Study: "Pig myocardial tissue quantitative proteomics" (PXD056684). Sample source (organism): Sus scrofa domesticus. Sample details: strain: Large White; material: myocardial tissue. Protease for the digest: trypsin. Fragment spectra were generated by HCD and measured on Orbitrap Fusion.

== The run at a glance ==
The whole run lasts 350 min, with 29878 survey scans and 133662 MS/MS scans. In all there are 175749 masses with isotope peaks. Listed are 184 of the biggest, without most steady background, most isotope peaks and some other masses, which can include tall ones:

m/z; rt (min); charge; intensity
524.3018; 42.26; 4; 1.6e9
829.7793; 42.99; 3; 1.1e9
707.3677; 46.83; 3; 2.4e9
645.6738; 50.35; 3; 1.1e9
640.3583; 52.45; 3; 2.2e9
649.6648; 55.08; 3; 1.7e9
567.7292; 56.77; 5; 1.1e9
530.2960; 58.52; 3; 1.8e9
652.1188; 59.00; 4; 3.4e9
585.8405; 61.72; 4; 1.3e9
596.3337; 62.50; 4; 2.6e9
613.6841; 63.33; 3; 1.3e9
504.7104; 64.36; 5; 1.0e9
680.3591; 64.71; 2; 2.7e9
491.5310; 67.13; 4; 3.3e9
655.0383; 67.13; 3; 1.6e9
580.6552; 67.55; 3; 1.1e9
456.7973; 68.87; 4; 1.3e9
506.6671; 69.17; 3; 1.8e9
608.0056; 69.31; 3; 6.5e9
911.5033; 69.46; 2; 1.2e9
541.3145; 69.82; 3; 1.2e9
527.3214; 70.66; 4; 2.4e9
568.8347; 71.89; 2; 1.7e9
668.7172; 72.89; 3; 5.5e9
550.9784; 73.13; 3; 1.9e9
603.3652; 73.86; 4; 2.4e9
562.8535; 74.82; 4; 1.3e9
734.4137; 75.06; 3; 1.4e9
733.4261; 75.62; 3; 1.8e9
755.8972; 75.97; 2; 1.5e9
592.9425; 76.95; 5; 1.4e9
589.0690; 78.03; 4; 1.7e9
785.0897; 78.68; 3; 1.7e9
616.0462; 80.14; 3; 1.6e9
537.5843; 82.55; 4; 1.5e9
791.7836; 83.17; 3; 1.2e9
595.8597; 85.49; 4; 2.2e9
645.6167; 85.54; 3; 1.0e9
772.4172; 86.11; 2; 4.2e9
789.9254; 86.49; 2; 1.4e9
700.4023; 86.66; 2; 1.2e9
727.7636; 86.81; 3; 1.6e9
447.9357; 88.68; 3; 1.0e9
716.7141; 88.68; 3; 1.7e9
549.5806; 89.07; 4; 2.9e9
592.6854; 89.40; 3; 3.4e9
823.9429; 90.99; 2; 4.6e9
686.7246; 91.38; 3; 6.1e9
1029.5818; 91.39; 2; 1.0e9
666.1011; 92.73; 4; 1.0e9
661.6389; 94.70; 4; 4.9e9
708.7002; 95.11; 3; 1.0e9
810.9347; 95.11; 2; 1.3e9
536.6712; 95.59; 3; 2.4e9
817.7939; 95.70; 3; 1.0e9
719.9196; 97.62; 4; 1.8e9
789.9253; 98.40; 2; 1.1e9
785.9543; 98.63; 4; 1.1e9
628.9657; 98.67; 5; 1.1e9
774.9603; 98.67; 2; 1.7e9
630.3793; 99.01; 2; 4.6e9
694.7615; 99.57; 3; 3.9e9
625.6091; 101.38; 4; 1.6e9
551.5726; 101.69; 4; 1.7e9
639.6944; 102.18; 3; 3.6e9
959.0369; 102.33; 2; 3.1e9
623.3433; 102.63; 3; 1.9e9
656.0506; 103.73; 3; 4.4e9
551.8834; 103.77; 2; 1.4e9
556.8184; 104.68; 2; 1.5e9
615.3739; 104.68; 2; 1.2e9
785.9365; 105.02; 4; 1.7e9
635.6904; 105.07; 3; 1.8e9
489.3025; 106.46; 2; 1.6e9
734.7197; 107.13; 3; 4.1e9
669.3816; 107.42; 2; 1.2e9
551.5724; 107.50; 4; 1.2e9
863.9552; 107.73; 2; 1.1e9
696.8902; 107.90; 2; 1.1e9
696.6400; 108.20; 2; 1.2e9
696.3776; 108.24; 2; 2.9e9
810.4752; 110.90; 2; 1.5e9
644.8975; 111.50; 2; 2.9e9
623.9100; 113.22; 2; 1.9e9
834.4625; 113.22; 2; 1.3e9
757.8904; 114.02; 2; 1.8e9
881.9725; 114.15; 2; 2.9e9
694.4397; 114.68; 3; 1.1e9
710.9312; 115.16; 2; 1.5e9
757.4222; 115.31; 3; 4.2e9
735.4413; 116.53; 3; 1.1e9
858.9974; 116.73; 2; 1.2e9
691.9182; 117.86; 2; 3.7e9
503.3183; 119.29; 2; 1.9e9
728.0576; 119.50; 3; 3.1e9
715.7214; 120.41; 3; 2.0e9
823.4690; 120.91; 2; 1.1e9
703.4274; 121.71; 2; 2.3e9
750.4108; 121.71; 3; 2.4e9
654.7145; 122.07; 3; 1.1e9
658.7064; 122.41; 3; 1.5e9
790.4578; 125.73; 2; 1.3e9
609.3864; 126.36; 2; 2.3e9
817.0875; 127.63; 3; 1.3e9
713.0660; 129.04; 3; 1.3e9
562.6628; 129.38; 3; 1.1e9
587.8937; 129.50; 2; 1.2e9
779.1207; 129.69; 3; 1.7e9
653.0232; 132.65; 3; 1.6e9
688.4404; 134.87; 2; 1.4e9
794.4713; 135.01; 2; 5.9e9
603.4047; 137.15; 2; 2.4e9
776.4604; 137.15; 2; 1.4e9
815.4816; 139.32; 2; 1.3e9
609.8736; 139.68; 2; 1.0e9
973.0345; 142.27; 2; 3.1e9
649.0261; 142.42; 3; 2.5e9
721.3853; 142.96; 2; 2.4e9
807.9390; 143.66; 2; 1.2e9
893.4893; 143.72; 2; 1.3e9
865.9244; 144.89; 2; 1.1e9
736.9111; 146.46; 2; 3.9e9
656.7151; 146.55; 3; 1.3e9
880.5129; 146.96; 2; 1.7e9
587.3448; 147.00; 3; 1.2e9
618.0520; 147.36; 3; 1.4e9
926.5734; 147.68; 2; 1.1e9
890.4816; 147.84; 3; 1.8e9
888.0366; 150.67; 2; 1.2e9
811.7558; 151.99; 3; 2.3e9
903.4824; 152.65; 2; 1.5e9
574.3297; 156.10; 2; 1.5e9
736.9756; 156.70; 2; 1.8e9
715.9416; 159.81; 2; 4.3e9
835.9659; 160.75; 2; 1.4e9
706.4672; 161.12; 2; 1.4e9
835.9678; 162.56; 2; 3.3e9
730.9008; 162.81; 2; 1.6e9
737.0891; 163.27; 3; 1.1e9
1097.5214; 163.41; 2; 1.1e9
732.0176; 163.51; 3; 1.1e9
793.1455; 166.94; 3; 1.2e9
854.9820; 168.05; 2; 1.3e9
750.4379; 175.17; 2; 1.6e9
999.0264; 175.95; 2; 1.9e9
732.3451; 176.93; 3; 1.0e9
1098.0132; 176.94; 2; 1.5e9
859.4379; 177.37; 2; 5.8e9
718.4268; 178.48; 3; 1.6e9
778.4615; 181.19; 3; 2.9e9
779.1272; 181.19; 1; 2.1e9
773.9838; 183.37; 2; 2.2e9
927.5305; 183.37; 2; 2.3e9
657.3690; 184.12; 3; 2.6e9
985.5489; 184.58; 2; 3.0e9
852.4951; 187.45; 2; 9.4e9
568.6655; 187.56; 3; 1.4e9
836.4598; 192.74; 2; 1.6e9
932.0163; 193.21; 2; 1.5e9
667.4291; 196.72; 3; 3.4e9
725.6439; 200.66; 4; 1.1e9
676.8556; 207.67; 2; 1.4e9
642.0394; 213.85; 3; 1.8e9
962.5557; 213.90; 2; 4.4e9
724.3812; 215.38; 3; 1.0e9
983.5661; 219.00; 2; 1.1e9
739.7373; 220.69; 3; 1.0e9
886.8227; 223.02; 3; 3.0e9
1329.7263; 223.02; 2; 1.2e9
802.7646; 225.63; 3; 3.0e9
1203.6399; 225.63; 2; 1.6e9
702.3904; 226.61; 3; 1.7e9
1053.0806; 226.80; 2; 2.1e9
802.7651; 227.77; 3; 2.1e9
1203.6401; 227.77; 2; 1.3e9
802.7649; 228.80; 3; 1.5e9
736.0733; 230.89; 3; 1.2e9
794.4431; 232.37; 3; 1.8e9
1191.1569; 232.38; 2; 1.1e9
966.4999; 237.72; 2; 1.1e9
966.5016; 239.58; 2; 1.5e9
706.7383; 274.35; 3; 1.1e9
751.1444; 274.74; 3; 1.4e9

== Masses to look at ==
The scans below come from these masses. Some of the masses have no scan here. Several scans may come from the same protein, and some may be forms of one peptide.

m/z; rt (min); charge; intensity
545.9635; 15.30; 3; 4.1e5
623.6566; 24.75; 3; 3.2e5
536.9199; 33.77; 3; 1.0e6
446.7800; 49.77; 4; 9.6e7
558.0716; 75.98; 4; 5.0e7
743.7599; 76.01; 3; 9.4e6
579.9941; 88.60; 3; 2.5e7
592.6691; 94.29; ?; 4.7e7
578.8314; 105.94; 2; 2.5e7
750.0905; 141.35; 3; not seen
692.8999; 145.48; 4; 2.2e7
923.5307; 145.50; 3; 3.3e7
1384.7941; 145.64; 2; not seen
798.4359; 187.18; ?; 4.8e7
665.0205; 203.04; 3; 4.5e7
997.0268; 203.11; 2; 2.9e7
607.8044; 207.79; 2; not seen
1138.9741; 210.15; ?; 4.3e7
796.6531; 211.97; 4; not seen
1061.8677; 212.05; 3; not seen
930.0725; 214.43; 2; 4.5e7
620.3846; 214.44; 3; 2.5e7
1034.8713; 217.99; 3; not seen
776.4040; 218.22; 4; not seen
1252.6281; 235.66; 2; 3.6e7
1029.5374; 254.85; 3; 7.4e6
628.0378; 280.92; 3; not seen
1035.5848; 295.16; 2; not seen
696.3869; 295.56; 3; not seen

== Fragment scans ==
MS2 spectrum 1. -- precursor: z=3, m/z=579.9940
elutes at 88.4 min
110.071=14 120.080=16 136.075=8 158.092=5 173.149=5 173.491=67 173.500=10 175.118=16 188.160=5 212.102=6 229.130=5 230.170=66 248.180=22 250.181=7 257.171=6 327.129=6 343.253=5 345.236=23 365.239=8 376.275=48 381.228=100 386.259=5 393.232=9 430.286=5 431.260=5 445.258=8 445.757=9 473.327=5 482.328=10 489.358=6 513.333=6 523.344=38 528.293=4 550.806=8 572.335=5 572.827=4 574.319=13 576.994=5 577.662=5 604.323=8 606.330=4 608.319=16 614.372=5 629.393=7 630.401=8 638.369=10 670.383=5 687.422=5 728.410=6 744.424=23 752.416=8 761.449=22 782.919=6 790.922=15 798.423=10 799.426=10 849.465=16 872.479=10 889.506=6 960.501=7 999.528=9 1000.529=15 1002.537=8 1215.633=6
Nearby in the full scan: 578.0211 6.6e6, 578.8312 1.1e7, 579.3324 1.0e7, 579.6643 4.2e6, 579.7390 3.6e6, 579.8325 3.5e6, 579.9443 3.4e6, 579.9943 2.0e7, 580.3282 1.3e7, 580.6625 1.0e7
Peak assignments: immonium F (120.080) | internal-PN (212.102) | whole tag (230.170) | b2^2 (250.181) | internal-PND (327.129) | b1 (343.253) | y1 (376.275) | b4^2 (381.228) | b5^2 (445.258) | b5^2+i (445.757) | b2-NH3 (482.328) | y2 (523.344) | b7^2 (550.806) | prec-NH3^3 (574.319) | b8^2 (608.319) | b3-NH3 (629.393) | y3 (638.369) | b4-NH3 (744.424) | y4 (752.416) | b4 (761.449) | y5 (849.465) | b5-NH3 (872.479) | b5 (889.506) | y6-NH3 (960.501) | b8 (1215.633)
Sequence: (+229.16)-LRFDQPNDFK(+229.16) (99%)

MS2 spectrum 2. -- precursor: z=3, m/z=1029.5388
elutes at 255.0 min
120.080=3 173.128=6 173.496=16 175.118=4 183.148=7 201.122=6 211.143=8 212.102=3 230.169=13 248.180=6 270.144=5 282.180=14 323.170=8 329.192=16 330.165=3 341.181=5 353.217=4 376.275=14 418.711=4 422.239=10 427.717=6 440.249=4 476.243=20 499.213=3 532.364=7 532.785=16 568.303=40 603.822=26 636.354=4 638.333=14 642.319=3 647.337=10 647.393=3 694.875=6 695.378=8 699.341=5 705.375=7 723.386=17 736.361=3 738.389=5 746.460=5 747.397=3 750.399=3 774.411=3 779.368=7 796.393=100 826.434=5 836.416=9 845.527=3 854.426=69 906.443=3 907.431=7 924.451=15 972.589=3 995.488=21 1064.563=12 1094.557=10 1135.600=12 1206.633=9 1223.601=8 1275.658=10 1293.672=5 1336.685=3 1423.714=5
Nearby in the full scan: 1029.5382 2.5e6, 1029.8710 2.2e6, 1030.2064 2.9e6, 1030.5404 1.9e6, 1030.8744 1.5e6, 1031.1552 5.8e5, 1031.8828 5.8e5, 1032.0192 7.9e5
Peak assignments: immonium F (120.080) | internal-SI-CO (173.128) | y1 (175.118) | internal-PL-CO (183.148) | internal-SI (201.122) | internal-PL (211.143) | whole tag (230.169) | internal-PLA (282.180) | y3 (329.192) | internal-SLE (330.165) | internal-PLAA (353.217) | internal-PLAAS (440.249) | b4 (636.354) | y6 (642.319) | y7 (699.341) | b5-H2O (705.375) | b5 (723.386) | y8-NH3 (779.368) | y8 (796.393) | a6 (826.434) | b6-H2O (836.416) | b6 (854.426) | y9-H2O (906.443) | y9-NH3 (907.431) | y9 (924.451) | y10 (995.488) | b8 (1064.563) | y11 (1094.557) | b9 (1135.600) | b10 (1206.633) | y12 (1223.601) | b11-H2O (1275.658) | b11 (1293.672) | y13 (1336.685) | y14 (1423.714)
Sequence: (+229.16)-ATFSSMPLAASISAVSLEVAQPGPSEGPR (99%)

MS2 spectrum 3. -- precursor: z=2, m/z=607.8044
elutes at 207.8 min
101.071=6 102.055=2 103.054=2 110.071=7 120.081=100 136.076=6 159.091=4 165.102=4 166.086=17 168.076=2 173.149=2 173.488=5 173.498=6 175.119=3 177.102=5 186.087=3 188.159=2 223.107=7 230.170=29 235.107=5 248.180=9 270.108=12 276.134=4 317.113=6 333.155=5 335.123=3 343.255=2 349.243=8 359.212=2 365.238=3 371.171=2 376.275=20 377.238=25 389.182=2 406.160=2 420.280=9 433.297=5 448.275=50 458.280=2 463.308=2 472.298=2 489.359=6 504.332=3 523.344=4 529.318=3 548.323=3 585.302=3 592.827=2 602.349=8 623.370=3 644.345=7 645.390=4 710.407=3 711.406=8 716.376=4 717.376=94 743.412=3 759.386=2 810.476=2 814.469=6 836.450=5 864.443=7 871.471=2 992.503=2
Peak assignments: immonium Q (101.071) | immonium F (120.081) | y1 (166.086) | internal-QG (186.087) | y2 (223.107) | whole tag (230.170) | internal-PGD (270.108) | internal-FQ (276.134) | y3-H2O (333.155) | a1 (349.243) | b1 (377.238) | a2 (420.280) | b2 (448.275) | b4 (602.349) | b5 (717.376) | a6 (836.450) | b6 (864.443) | b7 (992.503)
Sequence: (+229.16)-FAPGDFQGF (99%)

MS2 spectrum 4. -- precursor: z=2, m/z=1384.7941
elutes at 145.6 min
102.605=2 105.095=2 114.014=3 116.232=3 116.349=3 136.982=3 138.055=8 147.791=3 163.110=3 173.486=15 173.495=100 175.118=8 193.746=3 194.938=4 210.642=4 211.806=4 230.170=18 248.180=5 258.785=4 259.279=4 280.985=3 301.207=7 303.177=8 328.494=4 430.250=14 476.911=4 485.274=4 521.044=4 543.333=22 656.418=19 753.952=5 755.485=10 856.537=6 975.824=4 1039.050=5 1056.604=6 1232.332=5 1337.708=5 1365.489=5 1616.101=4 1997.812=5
Peak assignments: y1 (175.118) | whole tag (230.170) | b1 (301.207) | y2 (303.177) | b2 (430.250) | b3 (543.333) | b4 (656.418) | b5 (755.485) | b6 (856.537) | b8 (1056.604)
Sequence: (+229.16)-AELLVTEAPSK(+229.16)PITVTVEEQR (90%)

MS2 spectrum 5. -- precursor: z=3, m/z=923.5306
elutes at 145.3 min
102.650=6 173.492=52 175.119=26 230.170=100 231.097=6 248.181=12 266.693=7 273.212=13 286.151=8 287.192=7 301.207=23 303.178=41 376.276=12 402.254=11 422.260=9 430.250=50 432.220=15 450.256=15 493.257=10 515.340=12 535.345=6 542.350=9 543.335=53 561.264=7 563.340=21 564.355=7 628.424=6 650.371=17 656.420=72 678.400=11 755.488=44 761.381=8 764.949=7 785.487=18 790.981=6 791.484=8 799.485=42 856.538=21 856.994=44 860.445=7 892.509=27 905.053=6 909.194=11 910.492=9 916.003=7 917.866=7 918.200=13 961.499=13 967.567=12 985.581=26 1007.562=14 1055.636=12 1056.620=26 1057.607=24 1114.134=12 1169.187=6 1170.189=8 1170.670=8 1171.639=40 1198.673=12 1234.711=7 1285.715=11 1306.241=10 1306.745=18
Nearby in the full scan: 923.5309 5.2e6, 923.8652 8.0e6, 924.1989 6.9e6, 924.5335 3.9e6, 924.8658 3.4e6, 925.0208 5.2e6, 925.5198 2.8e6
Same neutral mass as scan 4, in a different charge state and at about the same time. Shared peaks include that scan's b2, b3, b4, b5, b6, b8, y1 and y2.
Peak assignments: y1 (175.119) | whole tag (230.170) | internal-TE (231.097) | a1 (273.212) | y2-NH3 (286.151) | b1 (301.207) | y2 (303.178) | a2 (402.254) | b2 (430.250) | y3 (432.220) | a3 (515.340) | internal-PSK(+229.16) (542.350) | b3 (543.335) | y4 (561.264) | a4 (628.424) | b4 (656.420) | b5 (755.488) | y6 (761.381) | y11^2 (764.949) | b11-NH3^2 (790.981) | b11^2 (799.485) | b6 (856.538) | y13^2 (856.994) | y7 (860.445) | y14^2 (892.509) | prec-NH3^3 (917.866) | prec-NH3^3+i (918.200) | y8 (961.499) | b7-H2O (967.567) | b7 (985.581) | y16^2 (1007.562) | b8 (1056.620) | b18^2 (1169.187) | y19^2 (1170.189) | y10 (1171.639) | y20^2 (1234.711)
Sequence: (+229.16)-AELLVTEAPSK(+229.16)PITVTVEEQR (99%)
Probably mixed in: (+229.16)-GYISPYFINTSK(+229.16) (2+), giving y1 (376.276) | b2 (450.256) | b3 (563.340) | y3 (564.355) | b4 (650.371) | y4 (678.400) | y5 (791.484) | b6 (910.492) | y8 (1198.673)

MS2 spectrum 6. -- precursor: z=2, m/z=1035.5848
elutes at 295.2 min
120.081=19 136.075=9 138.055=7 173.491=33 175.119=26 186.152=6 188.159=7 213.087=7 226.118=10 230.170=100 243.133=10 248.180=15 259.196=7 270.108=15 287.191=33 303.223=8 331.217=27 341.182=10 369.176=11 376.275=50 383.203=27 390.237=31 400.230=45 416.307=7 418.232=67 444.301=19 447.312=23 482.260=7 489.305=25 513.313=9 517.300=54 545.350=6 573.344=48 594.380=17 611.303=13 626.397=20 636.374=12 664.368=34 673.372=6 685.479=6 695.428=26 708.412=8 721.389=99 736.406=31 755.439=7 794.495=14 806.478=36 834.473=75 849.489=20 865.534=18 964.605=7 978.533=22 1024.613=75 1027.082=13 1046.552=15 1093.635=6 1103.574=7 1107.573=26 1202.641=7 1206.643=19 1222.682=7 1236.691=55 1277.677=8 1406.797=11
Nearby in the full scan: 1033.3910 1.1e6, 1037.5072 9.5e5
Peak assignments: immonium F (120.081) | y1 (175.119) | internal-PD (213.087) | internal-PQ (226.118) | whole tag (230.170) | internal-LE (243.133) | a1 (259.196) | internal-PDG (270.108) | b1 (287.191) | internal-PDGV (369.176) | y3-NH3 (383.203) | a2 (390.237) | y3 (400.230) | b2 (418.232) | internal-PDGVL (482.260) | a3 (489.305) | y4 (513.313) | b3 (517.300) | internal-PDGVLE (611.303) | y5 (626.397) | a4 (636.374) | b4 (664.368) | b5 (721.389) | y6 (755.439) | a6 (806.478) | b6 (834.473) | y9 (1024.613) | b8 (1046.552) | b9 (1103.574) | b10 (1202.641) | y11 (1236.691) | y13 (1406.797)
Sequence: (+229.16)-GMVFGIPDGVLELIPQR (99%)

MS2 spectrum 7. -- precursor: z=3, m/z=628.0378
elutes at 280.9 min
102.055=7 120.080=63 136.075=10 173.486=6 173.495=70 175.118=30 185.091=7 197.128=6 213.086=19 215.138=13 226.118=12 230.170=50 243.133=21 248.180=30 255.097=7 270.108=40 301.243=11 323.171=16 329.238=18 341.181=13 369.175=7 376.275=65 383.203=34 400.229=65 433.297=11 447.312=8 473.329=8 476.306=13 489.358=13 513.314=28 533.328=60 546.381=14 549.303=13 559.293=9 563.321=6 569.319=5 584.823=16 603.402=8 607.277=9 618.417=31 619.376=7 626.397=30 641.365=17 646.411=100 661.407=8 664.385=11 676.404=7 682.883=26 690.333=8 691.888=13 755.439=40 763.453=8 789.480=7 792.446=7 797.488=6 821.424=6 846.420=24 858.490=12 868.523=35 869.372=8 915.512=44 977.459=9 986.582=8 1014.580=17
Against scan 6, the neutral mass is about 188.06 Da lighter. Recurring here: scan 6's y1, y3, y4, y5 and y6. Shifted by that mass: that scan's b3 to 329.238 (b1 here), b4 to 476.306 (b2 here), b5 to 533.328 (b3 here), b6 to 646.411 (b4 here), b8 to 858.490 (b6 here).
Peak assignments: immonium E (102.055) | immonium F (120.080) | y1 (175.118) | internal-PD-CO (185.091) | internal-PD (213.086) | internal-LE-CO (215.138) | internal-PQ (226.118) | whole tag (230.170) | internal-LE (243.133) | internal-PDG (270.108) | a1 (301.243) | b1 (329.238) | internal-PDGV (369.175) | y3-NH3 (383.203) | y3 (400.229) | b2 (476.306) | y4 (513.314) | b3 (533.328) | a4 (618.417) | y5 (626.397) | b4 (646.411) | y6 (755.439) | b6 (858.490) | y7 (868.523) | b7 (915.512) | a8 (986.582) | b8 (1014.580)
Sequence: (+229.16)-VFGIPDGVLELIPQR (99%)

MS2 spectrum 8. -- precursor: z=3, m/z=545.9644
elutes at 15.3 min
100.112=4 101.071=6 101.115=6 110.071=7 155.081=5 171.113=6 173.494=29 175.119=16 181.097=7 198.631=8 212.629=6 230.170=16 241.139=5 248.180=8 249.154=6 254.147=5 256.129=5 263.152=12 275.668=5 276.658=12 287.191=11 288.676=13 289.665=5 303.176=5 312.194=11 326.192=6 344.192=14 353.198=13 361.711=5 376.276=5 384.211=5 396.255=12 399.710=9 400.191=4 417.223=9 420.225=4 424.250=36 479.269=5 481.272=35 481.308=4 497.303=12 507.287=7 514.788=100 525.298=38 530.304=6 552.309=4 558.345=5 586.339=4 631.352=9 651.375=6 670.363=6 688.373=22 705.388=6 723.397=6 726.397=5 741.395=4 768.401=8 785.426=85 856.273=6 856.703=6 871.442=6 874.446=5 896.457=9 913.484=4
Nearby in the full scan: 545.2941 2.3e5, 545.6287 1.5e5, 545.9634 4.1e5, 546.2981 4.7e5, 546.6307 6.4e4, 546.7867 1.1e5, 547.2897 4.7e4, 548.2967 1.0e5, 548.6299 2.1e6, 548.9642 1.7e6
Peak assignments: immonium Q (101.071) | immonium H (110.071) | internal-PG (155.081) | y1 (175.119) | b2^2 (212.629) | whole tag (230.170) | b3-H2O^2 (254.147) | internal-PGT (256.129) | b3^2 (263.152) | b1 (287.191) | y2 (303.176) | b5-H2O^2 (353.198) | y7-H2O^2 (384.211) | a2 (396.255) | y3-NH3 (400.191) | y3 (417.223) | b2 (424.250) | a3 (497.303) | b3-H2O (507.287) | b3 (525.298) | y4 (530.304) | y5 (631.352) | y6-H2O (670.363) | y6 (688.373) | b5-H2O (705.388) | b5 (723.397) | y7-NH3 (768.401) | y7 (785.426) | y8-NH3 (896.457) | y8 (913.484)
Sequence: (+229.16)-GHTPTQPGTLNQR (99%)

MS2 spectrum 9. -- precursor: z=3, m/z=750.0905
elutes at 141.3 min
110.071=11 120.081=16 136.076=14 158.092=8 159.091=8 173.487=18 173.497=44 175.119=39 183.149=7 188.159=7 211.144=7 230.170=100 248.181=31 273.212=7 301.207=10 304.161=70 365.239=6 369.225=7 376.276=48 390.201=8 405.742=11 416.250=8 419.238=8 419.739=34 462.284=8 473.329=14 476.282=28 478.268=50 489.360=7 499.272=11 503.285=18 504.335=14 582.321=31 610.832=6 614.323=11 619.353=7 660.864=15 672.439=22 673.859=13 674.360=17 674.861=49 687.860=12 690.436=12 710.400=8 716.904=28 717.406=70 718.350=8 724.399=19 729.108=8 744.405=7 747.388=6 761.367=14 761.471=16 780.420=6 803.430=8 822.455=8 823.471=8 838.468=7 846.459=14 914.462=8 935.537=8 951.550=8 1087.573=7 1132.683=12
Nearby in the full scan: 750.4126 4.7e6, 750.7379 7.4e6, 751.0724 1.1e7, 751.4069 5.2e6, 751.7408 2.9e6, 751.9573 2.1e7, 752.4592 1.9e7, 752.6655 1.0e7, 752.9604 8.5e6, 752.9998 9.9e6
Peak assignments: y1-NH3 (158.092) | y1 (175.119) | whole tag (230.170) | y3 (369.225) | b1 (390.201) | b2 (503.285) | b3-H2O (582.321) | y17^3 (619.353) | y7 (823.471) | b6 (914.462) | y10 (1132.683)
Sequence: (+229.16)-C(+57.02)LPQADQAPLVVQVQPPR selected as M+3 (50%)

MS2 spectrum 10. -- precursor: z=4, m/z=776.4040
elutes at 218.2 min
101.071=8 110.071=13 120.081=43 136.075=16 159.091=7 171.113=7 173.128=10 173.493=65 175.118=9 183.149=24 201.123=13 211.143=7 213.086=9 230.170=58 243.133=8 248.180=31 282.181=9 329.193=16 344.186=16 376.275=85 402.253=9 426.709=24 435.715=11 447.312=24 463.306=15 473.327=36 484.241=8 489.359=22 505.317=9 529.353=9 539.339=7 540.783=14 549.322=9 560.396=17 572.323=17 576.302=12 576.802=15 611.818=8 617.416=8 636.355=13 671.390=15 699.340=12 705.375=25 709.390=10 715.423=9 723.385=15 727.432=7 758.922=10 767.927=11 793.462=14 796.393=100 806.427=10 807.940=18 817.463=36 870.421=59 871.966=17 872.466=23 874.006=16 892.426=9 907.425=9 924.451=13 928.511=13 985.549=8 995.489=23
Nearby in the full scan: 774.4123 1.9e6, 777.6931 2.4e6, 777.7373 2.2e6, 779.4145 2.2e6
Against scan 2, this peptide measures about 15.99 Da heavier. The peaks in common include scan 2's b4, b5, y1, y3, y7, y8, y9 and y10. Moved by the same mass: scan 2's b6 to 870.421.
Peak assignments: immonium Q (101.071) | immonium F (120.081) | y1 (175.118) | whole tag (230.170) | internal-PLA (282.181) | y3 (329.193) | b2 (402.253) | b3 (549.322) | b4 (636.355) | y7 (699.340) | b5-H2O (705.375) | b5 (723.385) | y8 (796.393) | b6-CH4SO (806.427) | b6 (870.421) | y9-NH3 (907.425) | y9 (924.451) | y10 (995.489)
Sequence: (+229.16)-ATFSSM(+15.99)PLAASISAVSLEVAQPGPSEGPR (90%)

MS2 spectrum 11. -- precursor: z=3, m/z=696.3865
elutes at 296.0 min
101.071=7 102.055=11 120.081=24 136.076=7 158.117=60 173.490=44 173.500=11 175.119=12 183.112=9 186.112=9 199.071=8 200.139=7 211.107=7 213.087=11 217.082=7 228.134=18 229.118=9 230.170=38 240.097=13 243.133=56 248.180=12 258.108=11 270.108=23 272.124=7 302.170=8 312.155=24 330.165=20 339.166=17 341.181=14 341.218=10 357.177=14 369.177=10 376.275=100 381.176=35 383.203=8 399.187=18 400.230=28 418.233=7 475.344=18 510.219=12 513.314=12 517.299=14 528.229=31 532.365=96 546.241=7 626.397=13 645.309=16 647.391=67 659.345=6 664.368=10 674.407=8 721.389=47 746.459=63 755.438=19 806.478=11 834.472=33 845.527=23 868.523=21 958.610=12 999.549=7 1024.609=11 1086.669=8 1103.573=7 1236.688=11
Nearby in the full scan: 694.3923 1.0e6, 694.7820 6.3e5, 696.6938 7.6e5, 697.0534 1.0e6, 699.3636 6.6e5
Peak assignments: immonium Q (101.071) | immonium E (102.055) | immonium F (120.081) | y1 (175.119) | whole tag (230.170) | y3-NH3 (383.203) | y3 (400.230) | b2 (418.233) | y4 (513.314) | b3 (517.299) | y5 (626.397) | b4 (664.368) | b5 (721.389) | y6 (755.438) | a6 (806.478) | b6 (834.472) | y7 (868.523) | y9 (1024.609)
Sequence: (+229.16)-GMVFGIP(+15.99)DGVLELIPQR selected as M+1 (80%)

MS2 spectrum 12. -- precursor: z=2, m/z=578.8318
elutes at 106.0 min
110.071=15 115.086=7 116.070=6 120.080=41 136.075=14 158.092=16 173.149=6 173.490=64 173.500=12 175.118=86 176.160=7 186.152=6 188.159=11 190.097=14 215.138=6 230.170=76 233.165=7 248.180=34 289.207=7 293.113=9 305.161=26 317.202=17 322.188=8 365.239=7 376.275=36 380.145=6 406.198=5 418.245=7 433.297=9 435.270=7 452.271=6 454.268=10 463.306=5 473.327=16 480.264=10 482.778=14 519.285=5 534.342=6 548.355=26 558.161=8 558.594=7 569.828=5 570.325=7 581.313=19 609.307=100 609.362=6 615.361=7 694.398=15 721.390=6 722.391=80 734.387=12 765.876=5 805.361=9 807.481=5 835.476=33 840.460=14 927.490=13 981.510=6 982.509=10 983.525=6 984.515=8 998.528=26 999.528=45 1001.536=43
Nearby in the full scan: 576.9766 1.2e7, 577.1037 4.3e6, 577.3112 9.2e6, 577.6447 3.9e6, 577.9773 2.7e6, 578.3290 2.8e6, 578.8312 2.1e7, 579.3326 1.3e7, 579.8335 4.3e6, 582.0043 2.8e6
Peak assignments: immonium F (120.080) | immonium Y (136.075) | y1-NH3 (158.092) | y1 (175.118) | whole tag (230.170) | a1 (289.207) | internal-YE (293.113) | y2-NH3 (305.161) | b1 (317.202) | y2 (322.188) | internal-YEI (406.198) | y3-NH3 (418.245) | y3 (435.270) | a2 (452.271) | b2 (480.264) | y4 (548.355) | prec-H2O^2 (569.828) | prec-H2O^2+i (570.325) | a3 (581.313) | b3 (609.307) | a4 (694.398) | b4 (722.391) | a5 (807.481) | b5 (835.476) | y6 (840.460)
Sequence: (+229.16)-SYEIIFR (99%)

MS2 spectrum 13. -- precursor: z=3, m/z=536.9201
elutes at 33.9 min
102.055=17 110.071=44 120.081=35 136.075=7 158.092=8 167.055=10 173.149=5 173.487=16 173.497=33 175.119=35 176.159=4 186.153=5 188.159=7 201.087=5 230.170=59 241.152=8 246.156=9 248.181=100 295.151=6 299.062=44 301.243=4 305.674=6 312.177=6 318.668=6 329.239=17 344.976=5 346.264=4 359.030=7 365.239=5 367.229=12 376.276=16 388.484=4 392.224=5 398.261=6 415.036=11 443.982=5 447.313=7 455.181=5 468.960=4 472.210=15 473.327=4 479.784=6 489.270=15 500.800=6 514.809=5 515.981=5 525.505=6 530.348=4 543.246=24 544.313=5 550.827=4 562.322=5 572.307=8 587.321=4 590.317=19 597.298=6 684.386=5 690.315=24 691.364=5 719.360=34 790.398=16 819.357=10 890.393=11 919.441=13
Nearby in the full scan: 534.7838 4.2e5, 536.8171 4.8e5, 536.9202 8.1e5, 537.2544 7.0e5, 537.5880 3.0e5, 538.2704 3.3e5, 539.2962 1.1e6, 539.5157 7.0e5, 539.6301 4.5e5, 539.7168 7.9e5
Peak assignments: immonium E (102.055) | immonium H (110.071) | immonium F (120.081) | y1-NH3 (158.092) | y1 (175.119) | internal-EA (201.087) | whole tag (230.170) | y2-NH3 (295.151) | a1 (301.243) | y2 (312.177) | b1 (329.239) | y3-NH3 (455.181) | y3 (472.210) | b2 (489.270) | y4 (543.246) | a3 (562.322) | b3-H2O (572.307) | b3 (590.317) | y5 (690.315) | a4 (691.364) | b4 (719.360) | b5 (790.398) | y6 (819.357) | y7 (890.393) | b6 (919.441)
Sequence: (+229.16)-VC(+57.02)TEAEFAC(+57.02)HR (99%)

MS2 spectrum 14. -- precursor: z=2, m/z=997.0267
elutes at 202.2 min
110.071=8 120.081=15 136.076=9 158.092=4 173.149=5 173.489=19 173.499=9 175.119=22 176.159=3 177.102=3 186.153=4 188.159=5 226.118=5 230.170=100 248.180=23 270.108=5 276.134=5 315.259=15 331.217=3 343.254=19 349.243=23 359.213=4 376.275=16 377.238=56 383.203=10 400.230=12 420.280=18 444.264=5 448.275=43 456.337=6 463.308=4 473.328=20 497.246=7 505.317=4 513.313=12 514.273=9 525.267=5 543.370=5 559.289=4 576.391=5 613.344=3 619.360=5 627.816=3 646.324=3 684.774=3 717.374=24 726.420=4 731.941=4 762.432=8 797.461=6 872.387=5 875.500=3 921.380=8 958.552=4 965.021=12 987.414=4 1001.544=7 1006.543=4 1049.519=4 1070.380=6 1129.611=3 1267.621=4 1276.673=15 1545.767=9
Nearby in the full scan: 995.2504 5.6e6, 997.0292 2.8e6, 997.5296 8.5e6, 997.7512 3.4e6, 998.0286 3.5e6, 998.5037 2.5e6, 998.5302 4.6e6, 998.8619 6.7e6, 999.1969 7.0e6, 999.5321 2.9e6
Against scan 3, this peptide measures about 778.44 Da heavier. Shared peaks include that scan's b1, b2 and b5. Shifted by that mass: scan 3's y2 to 1001.544 (y9 here).
Peak assignments: immonium F (120.081) | y1-NH3 (158.092) | y1 (175.119) | internal-PQ (226.118) | whole tag (230.170) | internal-PGD (270.108) | internal-FQ (276.134) | a1 (349.243) | b1 (377.238) | y3-NH3 (383.203) | y3 (400.230) | a2 (420.280) | b2 (448.275) | y4-NH3 (497.246) | y4 (514.273) | y5 (613.344) | b5 (717.374) | y6 (726.420) | y7 (797.461) | y9 (1001.544) | b8 (1049.519) | y10 (1129.611) | b10 (1267.621) | y11 (1276.673) | y14 (1545.767)
Sequence: (+229.16)-FAPGDFQGFALVNPQR (99%)

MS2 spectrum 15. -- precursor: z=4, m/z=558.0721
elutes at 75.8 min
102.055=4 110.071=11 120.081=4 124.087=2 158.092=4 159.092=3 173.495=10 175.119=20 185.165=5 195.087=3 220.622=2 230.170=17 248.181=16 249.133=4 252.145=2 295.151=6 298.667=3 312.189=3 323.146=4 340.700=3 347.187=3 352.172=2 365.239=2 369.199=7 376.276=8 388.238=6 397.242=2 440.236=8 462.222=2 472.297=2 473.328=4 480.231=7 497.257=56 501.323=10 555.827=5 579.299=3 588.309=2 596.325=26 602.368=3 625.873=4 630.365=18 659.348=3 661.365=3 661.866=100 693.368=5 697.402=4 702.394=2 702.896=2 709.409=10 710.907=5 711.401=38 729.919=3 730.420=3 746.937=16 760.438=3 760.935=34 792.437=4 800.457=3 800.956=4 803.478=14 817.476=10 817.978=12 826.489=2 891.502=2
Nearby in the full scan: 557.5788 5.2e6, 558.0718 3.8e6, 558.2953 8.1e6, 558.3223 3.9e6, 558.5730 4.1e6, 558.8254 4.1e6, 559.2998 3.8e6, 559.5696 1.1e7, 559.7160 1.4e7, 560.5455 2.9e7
Peak assignments: immonium E (102.055) | immonium H (110.071) | y1-NH3 (158.092) | y1 (175.119) | internal-GH (195.087) | y4^2 (220.622) | whole tag (230.170) | y5^2 (249.133) | y2-NH3 (295.151) | y6^2 (298.667) | internal-GAGH (323.146) | y3-NH3 (352.172) | y3 (369.199) | b2 (388.238) | y4 (440.236) | a3 (473.328) | y5-NH3 (480.231) | y5 (497.257) | b3 (501.323) | b8^2 (555.827) | y6-NH3 (579.299) | y6 (596.325) | a4 (602.368) | b4 (630.365) | b10^2 (661.866) | internal-PVQRPD (693.368) | y13^2 (702.394) | y13^2+i (702.896) | y7 (709.409) | b11^2 (711.401) | b12^2 (760.935) | y15^2 (800.457) | y15^2+i (800.956) | b13^2 (817.476) | b13^2+i (817.978) | b6 (826.489)
Sequence: (+229.16)-GTLEPVQRPDVVLVGAGHR (99%)

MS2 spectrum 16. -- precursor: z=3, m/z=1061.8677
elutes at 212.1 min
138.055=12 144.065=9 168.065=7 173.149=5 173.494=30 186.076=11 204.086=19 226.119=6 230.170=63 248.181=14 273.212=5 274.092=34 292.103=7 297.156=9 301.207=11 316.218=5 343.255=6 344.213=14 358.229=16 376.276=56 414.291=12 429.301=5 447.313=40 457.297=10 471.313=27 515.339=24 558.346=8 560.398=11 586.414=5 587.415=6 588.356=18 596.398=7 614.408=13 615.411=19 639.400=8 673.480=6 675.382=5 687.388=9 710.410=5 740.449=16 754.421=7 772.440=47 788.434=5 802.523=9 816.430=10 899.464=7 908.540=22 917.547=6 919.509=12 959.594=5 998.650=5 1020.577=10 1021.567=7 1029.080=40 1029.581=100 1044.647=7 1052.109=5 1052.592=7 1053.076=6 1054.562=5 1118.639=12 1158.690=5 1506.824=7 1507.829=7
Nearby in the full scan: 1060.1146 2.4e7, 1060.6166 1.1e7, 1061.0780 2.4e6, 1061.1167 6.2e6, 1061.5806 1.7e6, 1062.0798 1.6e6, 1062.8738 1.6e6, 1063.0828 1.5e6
Peak assignments: oxonium HexNAc fragment (138.055) | oxonium HexNAc fragment (144.065) | oxonium HexNAc-2H2O (168.065) | oxonium HexNAc-H2O (186.076) | oxonium HexNAc (204.086) | whole tag (230.170) | oxonium NeuAc-H2O (274.092) | oxonium NeuAc (292.103) | internal-APQ (297.156) | b1 (358.229) | y1 (376.276) | b2 (471.313) | y3 (588.356) | b4 (639.400) | y4 (675.382) | b5 (740.449) | y5 (772.440) | b7 (908.540) | y6 (919.509) | Y0^2 (1118.639)
Sequence: (+229.16)-QLPATPAPQALFPSPDK(+229.16) with O-linked sugar of composition HexNAc1Hex1NeuAc2 (+947.323 Da) (unlocalised) (90%)

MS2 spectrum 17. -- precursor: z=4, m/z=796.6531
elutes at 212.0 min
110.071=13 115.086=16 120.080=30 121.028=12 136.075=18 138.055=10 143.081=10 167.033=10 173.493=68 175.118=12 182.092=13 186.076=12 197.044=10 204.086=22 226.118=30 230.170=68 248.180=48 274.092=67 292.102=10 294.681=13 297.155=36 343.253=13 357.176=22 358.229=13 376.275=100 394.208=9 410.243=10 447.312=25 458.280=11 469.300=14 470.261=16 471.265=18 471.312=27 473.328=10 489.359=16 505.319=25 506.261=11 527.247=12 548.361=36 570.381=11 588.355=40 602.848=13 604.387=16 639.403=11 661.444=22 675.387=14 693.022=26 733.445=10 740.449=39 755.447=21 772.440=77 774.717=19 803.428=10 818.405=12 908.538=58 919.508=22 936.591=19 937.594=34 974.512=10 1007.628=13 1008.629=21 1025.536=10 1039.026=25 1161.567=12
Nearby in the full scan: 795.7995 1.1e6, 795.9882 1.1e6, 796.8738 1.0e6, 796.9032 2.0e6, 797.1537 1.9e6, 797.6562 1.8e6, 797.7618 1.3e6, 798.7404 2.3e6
Peak assignments: nothing assigned
Sequence: unassigned

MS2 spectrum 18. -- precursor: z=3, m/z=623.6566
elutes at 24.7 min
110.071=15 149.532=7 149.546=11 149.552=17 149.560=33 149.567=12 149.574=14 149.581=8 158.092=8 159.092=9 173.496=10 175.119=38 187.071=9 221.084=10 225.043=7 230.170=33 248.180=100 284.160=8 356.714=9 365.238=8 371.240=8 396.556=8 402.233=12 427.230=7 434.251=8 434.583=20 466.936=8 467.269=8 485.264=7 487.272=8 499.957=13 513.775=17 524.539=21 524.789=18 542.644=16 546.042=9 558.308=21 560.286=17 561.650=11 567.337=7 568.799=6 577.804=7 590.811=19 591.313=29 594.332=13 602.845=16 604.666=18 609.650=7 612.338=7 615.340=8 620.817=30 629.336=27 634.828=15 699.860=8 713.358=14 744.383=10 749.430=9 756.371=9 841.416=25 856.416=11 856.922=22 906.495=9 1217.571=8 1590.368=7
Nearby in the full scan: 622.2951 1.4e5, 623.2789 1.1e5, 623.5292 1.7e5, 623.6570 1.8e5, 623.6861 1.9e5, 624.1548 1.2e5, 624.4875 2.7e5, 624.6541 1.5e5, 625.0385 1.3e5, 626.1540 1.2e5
Peak assignments: y1-NH3 (158.092) | immonium W (159.092) | y1 (175.119) | whole tag (230.170) | y4-NH3 (427.230) | b2 (487.272) | b3 (558.308) | b8^2 (620.817) | y6 (629.336) | b10^2 (713.358) | b4 (744.383) | y8 (841.416)
Sequence: (+229.16)-EQAWQRPDGQPATR (99%)

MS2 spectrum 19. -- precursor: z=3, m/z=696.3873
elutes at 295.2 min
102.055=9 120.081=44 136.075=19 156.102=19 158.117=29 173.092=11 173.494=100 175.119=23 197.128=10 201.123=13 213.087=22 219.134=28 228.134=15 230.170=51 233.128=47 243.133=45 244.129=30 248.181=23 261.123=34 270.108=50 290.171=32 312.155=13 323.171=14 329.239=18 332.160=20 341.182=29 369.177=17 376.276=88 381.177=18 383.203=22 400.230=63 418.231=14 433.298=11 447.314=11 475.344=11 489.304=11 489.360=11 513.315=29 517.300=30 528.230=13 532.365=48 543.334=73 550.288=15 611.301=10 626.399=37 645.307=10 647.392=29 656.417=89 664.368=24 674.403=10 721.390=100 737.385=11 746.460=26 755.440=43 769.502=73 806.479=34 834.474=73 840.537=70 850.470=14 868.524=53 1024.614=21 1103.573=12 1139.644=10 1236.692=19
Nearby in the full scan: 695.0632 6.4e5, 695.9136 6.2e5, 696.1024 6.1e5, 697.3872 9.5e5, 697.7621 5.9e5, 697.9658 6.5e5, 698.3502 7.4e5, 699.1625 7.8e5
Peak assignments: immonium E (102.055) | immonium F (120.081) | y1 (175.119) | whole tag (230.170) | y3-NH3 (383.203) | y3 (400.230) | b2 (418.231) | a3 (489.304) | y4 (513.315) | b3 (517.300) | y5 (626.399) | b4 (664.368) | b5 (721.390) | y6 (755.440) | a6 (806.479) | b6 (834.474) | y7 (868.524) | y9 (1024.614) | y10 (1139.644)
Sequence: (+229.16)-GMVFGIP(+15.99)DGVLELIPQR selected as M+1 (99%)

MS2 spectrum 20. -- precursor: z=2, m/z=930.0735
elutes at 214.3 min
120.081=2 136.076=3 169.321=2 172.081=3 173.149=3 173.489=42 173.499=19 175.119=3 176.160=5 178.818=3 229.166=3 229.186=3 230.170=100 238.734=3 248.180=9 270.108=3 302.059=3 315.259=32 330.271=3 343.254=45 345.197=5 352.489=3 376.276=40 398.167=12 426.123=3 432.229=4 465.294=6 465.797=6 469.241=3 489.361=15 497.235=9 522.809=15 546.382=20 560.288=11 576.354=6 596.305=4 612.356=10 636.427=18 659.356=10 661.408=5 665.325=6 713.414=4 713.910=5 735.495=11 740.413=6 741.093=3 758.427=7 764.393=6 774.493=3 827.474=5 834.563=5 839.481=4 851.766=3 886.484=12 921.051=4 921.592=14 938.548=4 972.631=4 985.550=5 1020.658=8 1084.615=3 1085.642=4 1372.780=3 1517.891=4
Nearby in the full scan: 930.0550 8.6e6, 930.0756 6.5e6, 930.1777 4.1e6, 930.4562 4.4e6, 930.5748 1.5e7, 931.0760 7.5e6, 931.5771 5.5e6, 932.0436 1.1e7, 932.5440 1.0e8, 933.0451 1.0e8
Peak assignments: immonium F (120.081) | whole tag (230.170) | internal-PGD (270.108) | a1 (315.259) | b1 (343.254) | y1 (376.276) | internal-PGDQ (398.167) | y2 (489.361) | internal-PGDQV (497.235) | internal-PGDQVV (596.305) | b4 (612.356) | y3 (636.427) | y4 (735.495) | b5 (740.413) | y5 (834.563) | b6 (839.481) | y6 (921.592) | b7 (938.548) | y7 (1020.658)
Sequence: (+229.16)-IPGDQVVSVVFIK(+229.16) (99%)
Probably mixed in: (+229.16)-DSQVVQVVLDGLK(+229.16) (2+), giving b2 (432.229) | y3 (546.382) | b3 (560.288) | b4 (659.356) | y4 (661.408) | b5 (758.427) | y5 (774.493) | b6 (886.484) | y7 (972.631) | b7 (985.550) | b8 (1084.615)

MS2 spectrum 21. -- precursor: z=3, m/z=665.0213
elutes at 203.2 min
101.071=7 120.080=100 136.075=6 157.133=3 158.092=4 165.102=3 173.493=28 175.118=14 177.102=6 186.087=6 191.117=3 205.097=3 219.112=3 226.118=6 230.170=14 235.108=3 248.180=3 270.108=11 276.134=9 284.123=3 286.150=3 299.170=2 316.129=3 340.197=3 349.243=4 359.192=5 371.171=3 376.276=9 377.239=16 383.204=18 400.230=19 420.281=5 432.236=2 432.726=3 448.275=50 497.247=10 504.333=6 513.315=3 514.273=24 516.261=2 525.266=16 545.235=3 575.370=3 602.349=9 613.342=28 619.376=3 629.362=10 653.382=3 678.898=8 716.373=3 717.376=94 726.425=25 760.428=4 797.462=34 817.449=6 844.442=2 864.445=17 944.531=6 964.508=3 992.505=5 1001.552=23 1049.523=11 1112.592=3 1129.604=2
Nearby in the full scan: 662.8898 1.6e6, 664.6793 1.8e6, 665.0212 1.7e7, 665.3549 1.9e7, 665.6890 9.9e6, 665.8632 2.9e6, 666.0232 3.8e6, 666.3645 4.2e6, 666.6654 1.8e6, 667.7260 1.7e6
The same neutral mass as scan 14, in a different charge state. Shared peaks include that scan's y1, y3, y4, y5, y6, y7, y9 and y10.
Peak assignments: immonium Q (101.071) | immonium F (120.080) | y1-NH3 (158.092) | y1 (175.118) | internal-GF-CO (177.102) | internal-QG (186.087) | internal-FA-CO (191.117) | internal-GF (205.097) | internal-FA (219.112) | internal-PQ (226.118) | whole tag (230.170) | internal-PGD (270.108) | internal-FQ (276.134) | y2-NH3 (286.150) | a1 (349.243) | b1 (377.239) | y3-NH3 (383.204) | y3 (400.230) | a2 (420.281) | b2 (448.275) | y4-NH3 (497.247) | y4 (514.273) | internal-PGDFQ (545.235) | b4 (602.349) | y5 (613.342) | b5 (717.376) | y6 (726.425) | y7 (797.462) | b6 (864.445) | y8 (944.531) | a7 (964.508) | b7 (992.505) | y9 (1001.552) | b8 (1049.523) | y10-NH3 (1112.592) | y10 (1129.604)
Sequence: (+229.16)-FAPGDFQGFALVNPQR (99%)

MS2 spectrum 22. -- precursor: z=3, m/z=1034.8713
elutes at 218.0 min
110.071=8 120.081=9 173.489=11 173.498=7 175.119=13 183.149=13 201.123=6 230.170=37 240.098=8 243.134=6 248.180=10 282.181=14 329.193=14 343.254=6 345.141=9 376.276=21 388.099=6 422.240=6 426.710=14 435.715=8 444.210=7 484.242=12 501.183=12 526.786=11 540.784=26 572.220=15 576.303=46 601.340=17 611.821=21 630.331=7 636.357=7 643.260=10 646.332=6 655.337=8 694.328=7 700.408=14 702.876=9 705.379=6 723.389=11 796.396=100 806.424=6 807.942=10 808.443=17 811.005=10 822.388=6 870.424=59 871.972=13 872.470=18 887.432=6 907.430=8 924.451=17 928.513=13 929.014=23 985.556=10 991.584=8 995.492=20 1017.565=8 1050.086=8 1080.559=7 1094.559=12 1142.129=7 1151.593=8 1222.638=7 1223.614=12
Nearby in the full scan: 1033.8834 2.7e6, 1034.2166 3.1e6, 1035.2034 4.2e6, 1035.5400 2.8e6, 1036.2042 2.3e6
Same neutral mass as scan 10, at another charge and at about the same time. Recurring here: scan 10's b4, b5, b6, y1, y3, y8, y9 and y10.
Peak assignments: immonium F (120.081) | y1 (175.119) | whole tag (230.170) | internal-PLA (282.181) | y3 (329.193) | b4 (636.357) | b5-H2O (705.379) | b5 (723.389) | y8 (796.396) | b6-CH4SO (806.424) | b6 (870.424) | y9-NH3 (907.430) | y9 (924.451) | y10 (995.492) | b8 (1080.559) | y11 (1094.559) | b9 (1151.593) | b10 (1222.638) | y12 (1223.614)
Sequence: (+229.16)-ATFSSM(+15.99)PLAASISAVSLEVAQPGPSEGPR (90%)

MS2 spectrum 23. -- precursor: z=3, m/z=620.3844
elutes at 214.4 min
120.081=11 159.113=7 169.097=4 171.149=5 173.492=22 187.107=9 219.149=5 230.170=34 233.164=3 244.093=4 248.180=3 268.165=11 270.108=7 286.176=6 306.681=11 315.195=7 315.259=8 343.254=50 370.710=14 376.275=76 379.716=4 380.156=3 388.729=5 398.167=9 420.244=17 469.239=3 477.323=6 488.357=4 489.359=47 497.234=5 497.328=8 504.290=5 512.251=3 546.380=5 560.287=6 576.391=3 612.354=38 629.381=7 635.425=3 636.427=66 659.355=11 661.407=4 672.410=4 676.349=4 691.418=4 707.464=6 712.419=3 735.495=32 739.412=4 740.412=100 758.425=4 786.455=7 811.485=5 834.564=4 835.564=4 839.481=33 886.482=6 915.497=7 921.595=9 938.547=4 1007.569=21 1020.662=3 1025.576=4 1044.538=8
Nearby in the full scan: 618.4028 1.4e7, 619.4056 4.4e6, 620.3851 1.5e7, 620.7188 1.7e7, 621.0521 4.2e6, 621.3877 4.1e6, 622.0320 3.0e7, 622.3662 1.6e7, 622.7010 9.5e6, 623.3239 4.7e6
Same neutral mass as scan 20, in a different charge state and at about the same time. Recurring here: that scan's b7, y1, y2, y3, y4, y5, y6 and y7.
Peak assignments: immonium F (120.081) | internal-VS-CO (159.113) | internal-VS-H2O (169.097) | internal-VS (187.107) | whole tag (230.170) | internal-DQ (244.093) | internal-VVS-H2O (268.165) | internal-PGD (270.108) | internal-VVS (286.176) | a1 (315.259) | b1 (343.254) | y1 (376.275) | internal-PGDQ (398.167) | y2 (489.359) | internal-PGDQV (497.234) | b3 (497.328) | b4 (612.354) | y3 (636.427) | a5 (712.419) | y4 (735.495) | b5 (740.412) | a6 (811.485) | y5 (834.564) | y5+i (835.564) | b6 (839.481) | y6 (921.595) | b7 (938.547) | b8-H2O (1007.569) | y7 (1020.662) | b8 (1025.576)
Sequence: (+229.16)-IPGDQVVSVVFIK(+229.16) (99%)

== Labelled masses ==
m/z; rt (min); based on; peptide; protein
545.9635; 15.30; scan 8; (+229.16)-GHTPTQPGTLNQR; Basement membrane-specific heparan sulfate proteoglycan core protein (A0A481BCW8)
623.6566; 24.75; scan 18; (+229.16)-EQAWQRPDGQPATR; Basement membrane-specific heparan sulfate proteoglycan core protein (A0A481BCW8)
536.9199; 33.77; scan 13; (+229.16)-VC(+57.02)TEAEFAC(+57.02)HR; Basement membrane-specific heparan sulfate proteoglycan core protein (A0A481BCW8)
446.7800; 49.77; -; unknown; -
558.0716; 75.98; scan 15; (+229.16)-GTLEPVQRPDVVLVGAGHR; Basement membrane-specific heparan sulfate proteoglycan core protein (A0A481BCW8)
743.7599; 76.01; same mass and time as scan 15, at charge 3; (+229.16)-GTLEPVQRPDVVLVGAGHR; Basement membrane-specific heparan sulfate proteoglycan core protein (A0A481BCW8)
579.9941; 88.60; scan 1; (+229.16)-LRFDQPNDFK(+229.16); Basement membrane-specific heparan sulfate proteoglycan core protein (A0A481BCW8)
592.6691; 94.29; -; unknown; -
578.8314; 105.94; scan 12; (+229.16)-SYEIIFR; Basement membrane-specific heparan sulfate proteoglycan core protein (A0A481BCW8)
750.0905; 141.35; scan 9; (+229.16)-C(+57.02)LPQADQAPLVVQVQPPR selected as M+3 (uncertain); Basement membrane-specific heparan sulfate proteoglycan core protein (A0A481BCW8), if the peptide is right
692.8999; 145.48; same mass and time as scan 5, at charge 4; (+229.16)-AELLVTEAPSK(+229.16)PITVTVEEQR; Basement membrane-specific heparan sulfate proteoglycan core protein (A0A481BCW8)
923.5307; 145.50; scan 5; (+229.16)-AELLVTEAPSK(+229.16)PITVTVEEQR; Basement membrane-specific heparan sulfate proteoglycan core protein (A0A481BCW8)
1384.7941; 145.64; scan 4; (+229.16)-AELLVTEAPSK(+229.16)PITVTVEEQR; Basement membrane-specific heparan sulfate proteoglycan core protein (A0A481BCW8)
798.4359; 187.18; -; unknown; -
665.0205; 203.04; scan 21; (+229.16)-FAPGDFQGFALVNPQR; Basement membrane-specific heparan sulfate proteoglycan core protein (A0A481BCW8)
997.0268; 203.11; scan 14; (+229.16)-FAPGDFQGFALVNPQR; Basement membrane-specific heparan sulfate proteoglycan core protein (A0A481BCW8)
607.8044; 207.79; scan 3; (+229.16)-FAPGDFQGF; Basement membrane-specific heparan sulfate proteoglycan core protein (A0A481BCW8)
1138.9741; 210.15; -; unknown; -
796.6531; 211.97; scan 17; unknown; -
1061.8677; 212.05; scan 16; (+229.16)-QLPATPAPQALFPSPDK(+229.16) with O-linked sugar of composition HexNAc1Hex1NeuAc2 (+947.323 Da); the site is not settled; Basement membrane-specific heparan sulfate proteoglycan core protein (A0A481BCW8)
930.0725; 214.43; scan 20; (+229.16)-IPGDQVVSVVFIK(+229.16); Basement membrane-specific heparan sulfate proteoglycan core protein (A0A481BCW8)
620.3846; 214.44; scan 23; (+229.16)-IPGDQVVSVVFIK(+229.16); Basement membrane-specific heparan sulfate proteoglycan core protein (A0A481BCW8)
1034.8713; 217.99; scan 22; (+229.16)-ATFSSM(+15.99)PLAASISAVSLEVAQPGPSEGPR; Basement membrane-specific heparan sulfate proteoglycan core protein (A0A481BCW8)
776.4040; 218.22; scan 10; (+229.16)-ATFSSM(+15.99)PLAASISAVSLEVAQPGPSEGPR; Basement membrane-specific heparan sulfate proteoglycan core protein (A0A481BCW8)
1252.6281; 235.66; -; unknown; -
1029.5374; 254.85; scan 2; (+229.16)-ATFSSMPLAASISAVSLEVAQPGPSEGPR; Basement membrane-specific heparan sulfate proteoglycan core protein (A0A481BCW8)
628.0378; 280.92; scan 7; (+229.16)-VFGIPDGVLELIPQR; Basement membrane-specific heparan sulfate proteoglycan core protein (A0A481BCW8)
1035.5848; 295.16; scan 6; (+229.16)-GMVFGIPDGVLELIPQR; Basement membrane-specific heparan sulfate proteoglycan core protein (A0A481BCW8)
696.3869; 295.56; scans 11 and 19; (+229.16)-GMVFGIP(+15.99)DGVLELIPQR selected as M+1; Basement membrane-specific heparan sulfate proteoglycan core protein (A0A481BCW8)

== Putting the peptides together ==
- Scans 1, 2, 3, 4, 5, 6, 7, 8, 10, 12, 13, 14, 15, 16, 18, 19, 20, 21, 22 and 23: 14 peptides of Basement membrane-specific heparan sulfate proteoglycan core protein (A0A481BCW8). These scans cover residues 126-138, 198-208, 268-284, 489-505, 545-554, 628-646, 651-663, 1064-1077, 1352-1367, 1462-1468, 1499-1527 and 1763-1783 of its 4403 residues. Scans 9 and 11 may belong here too.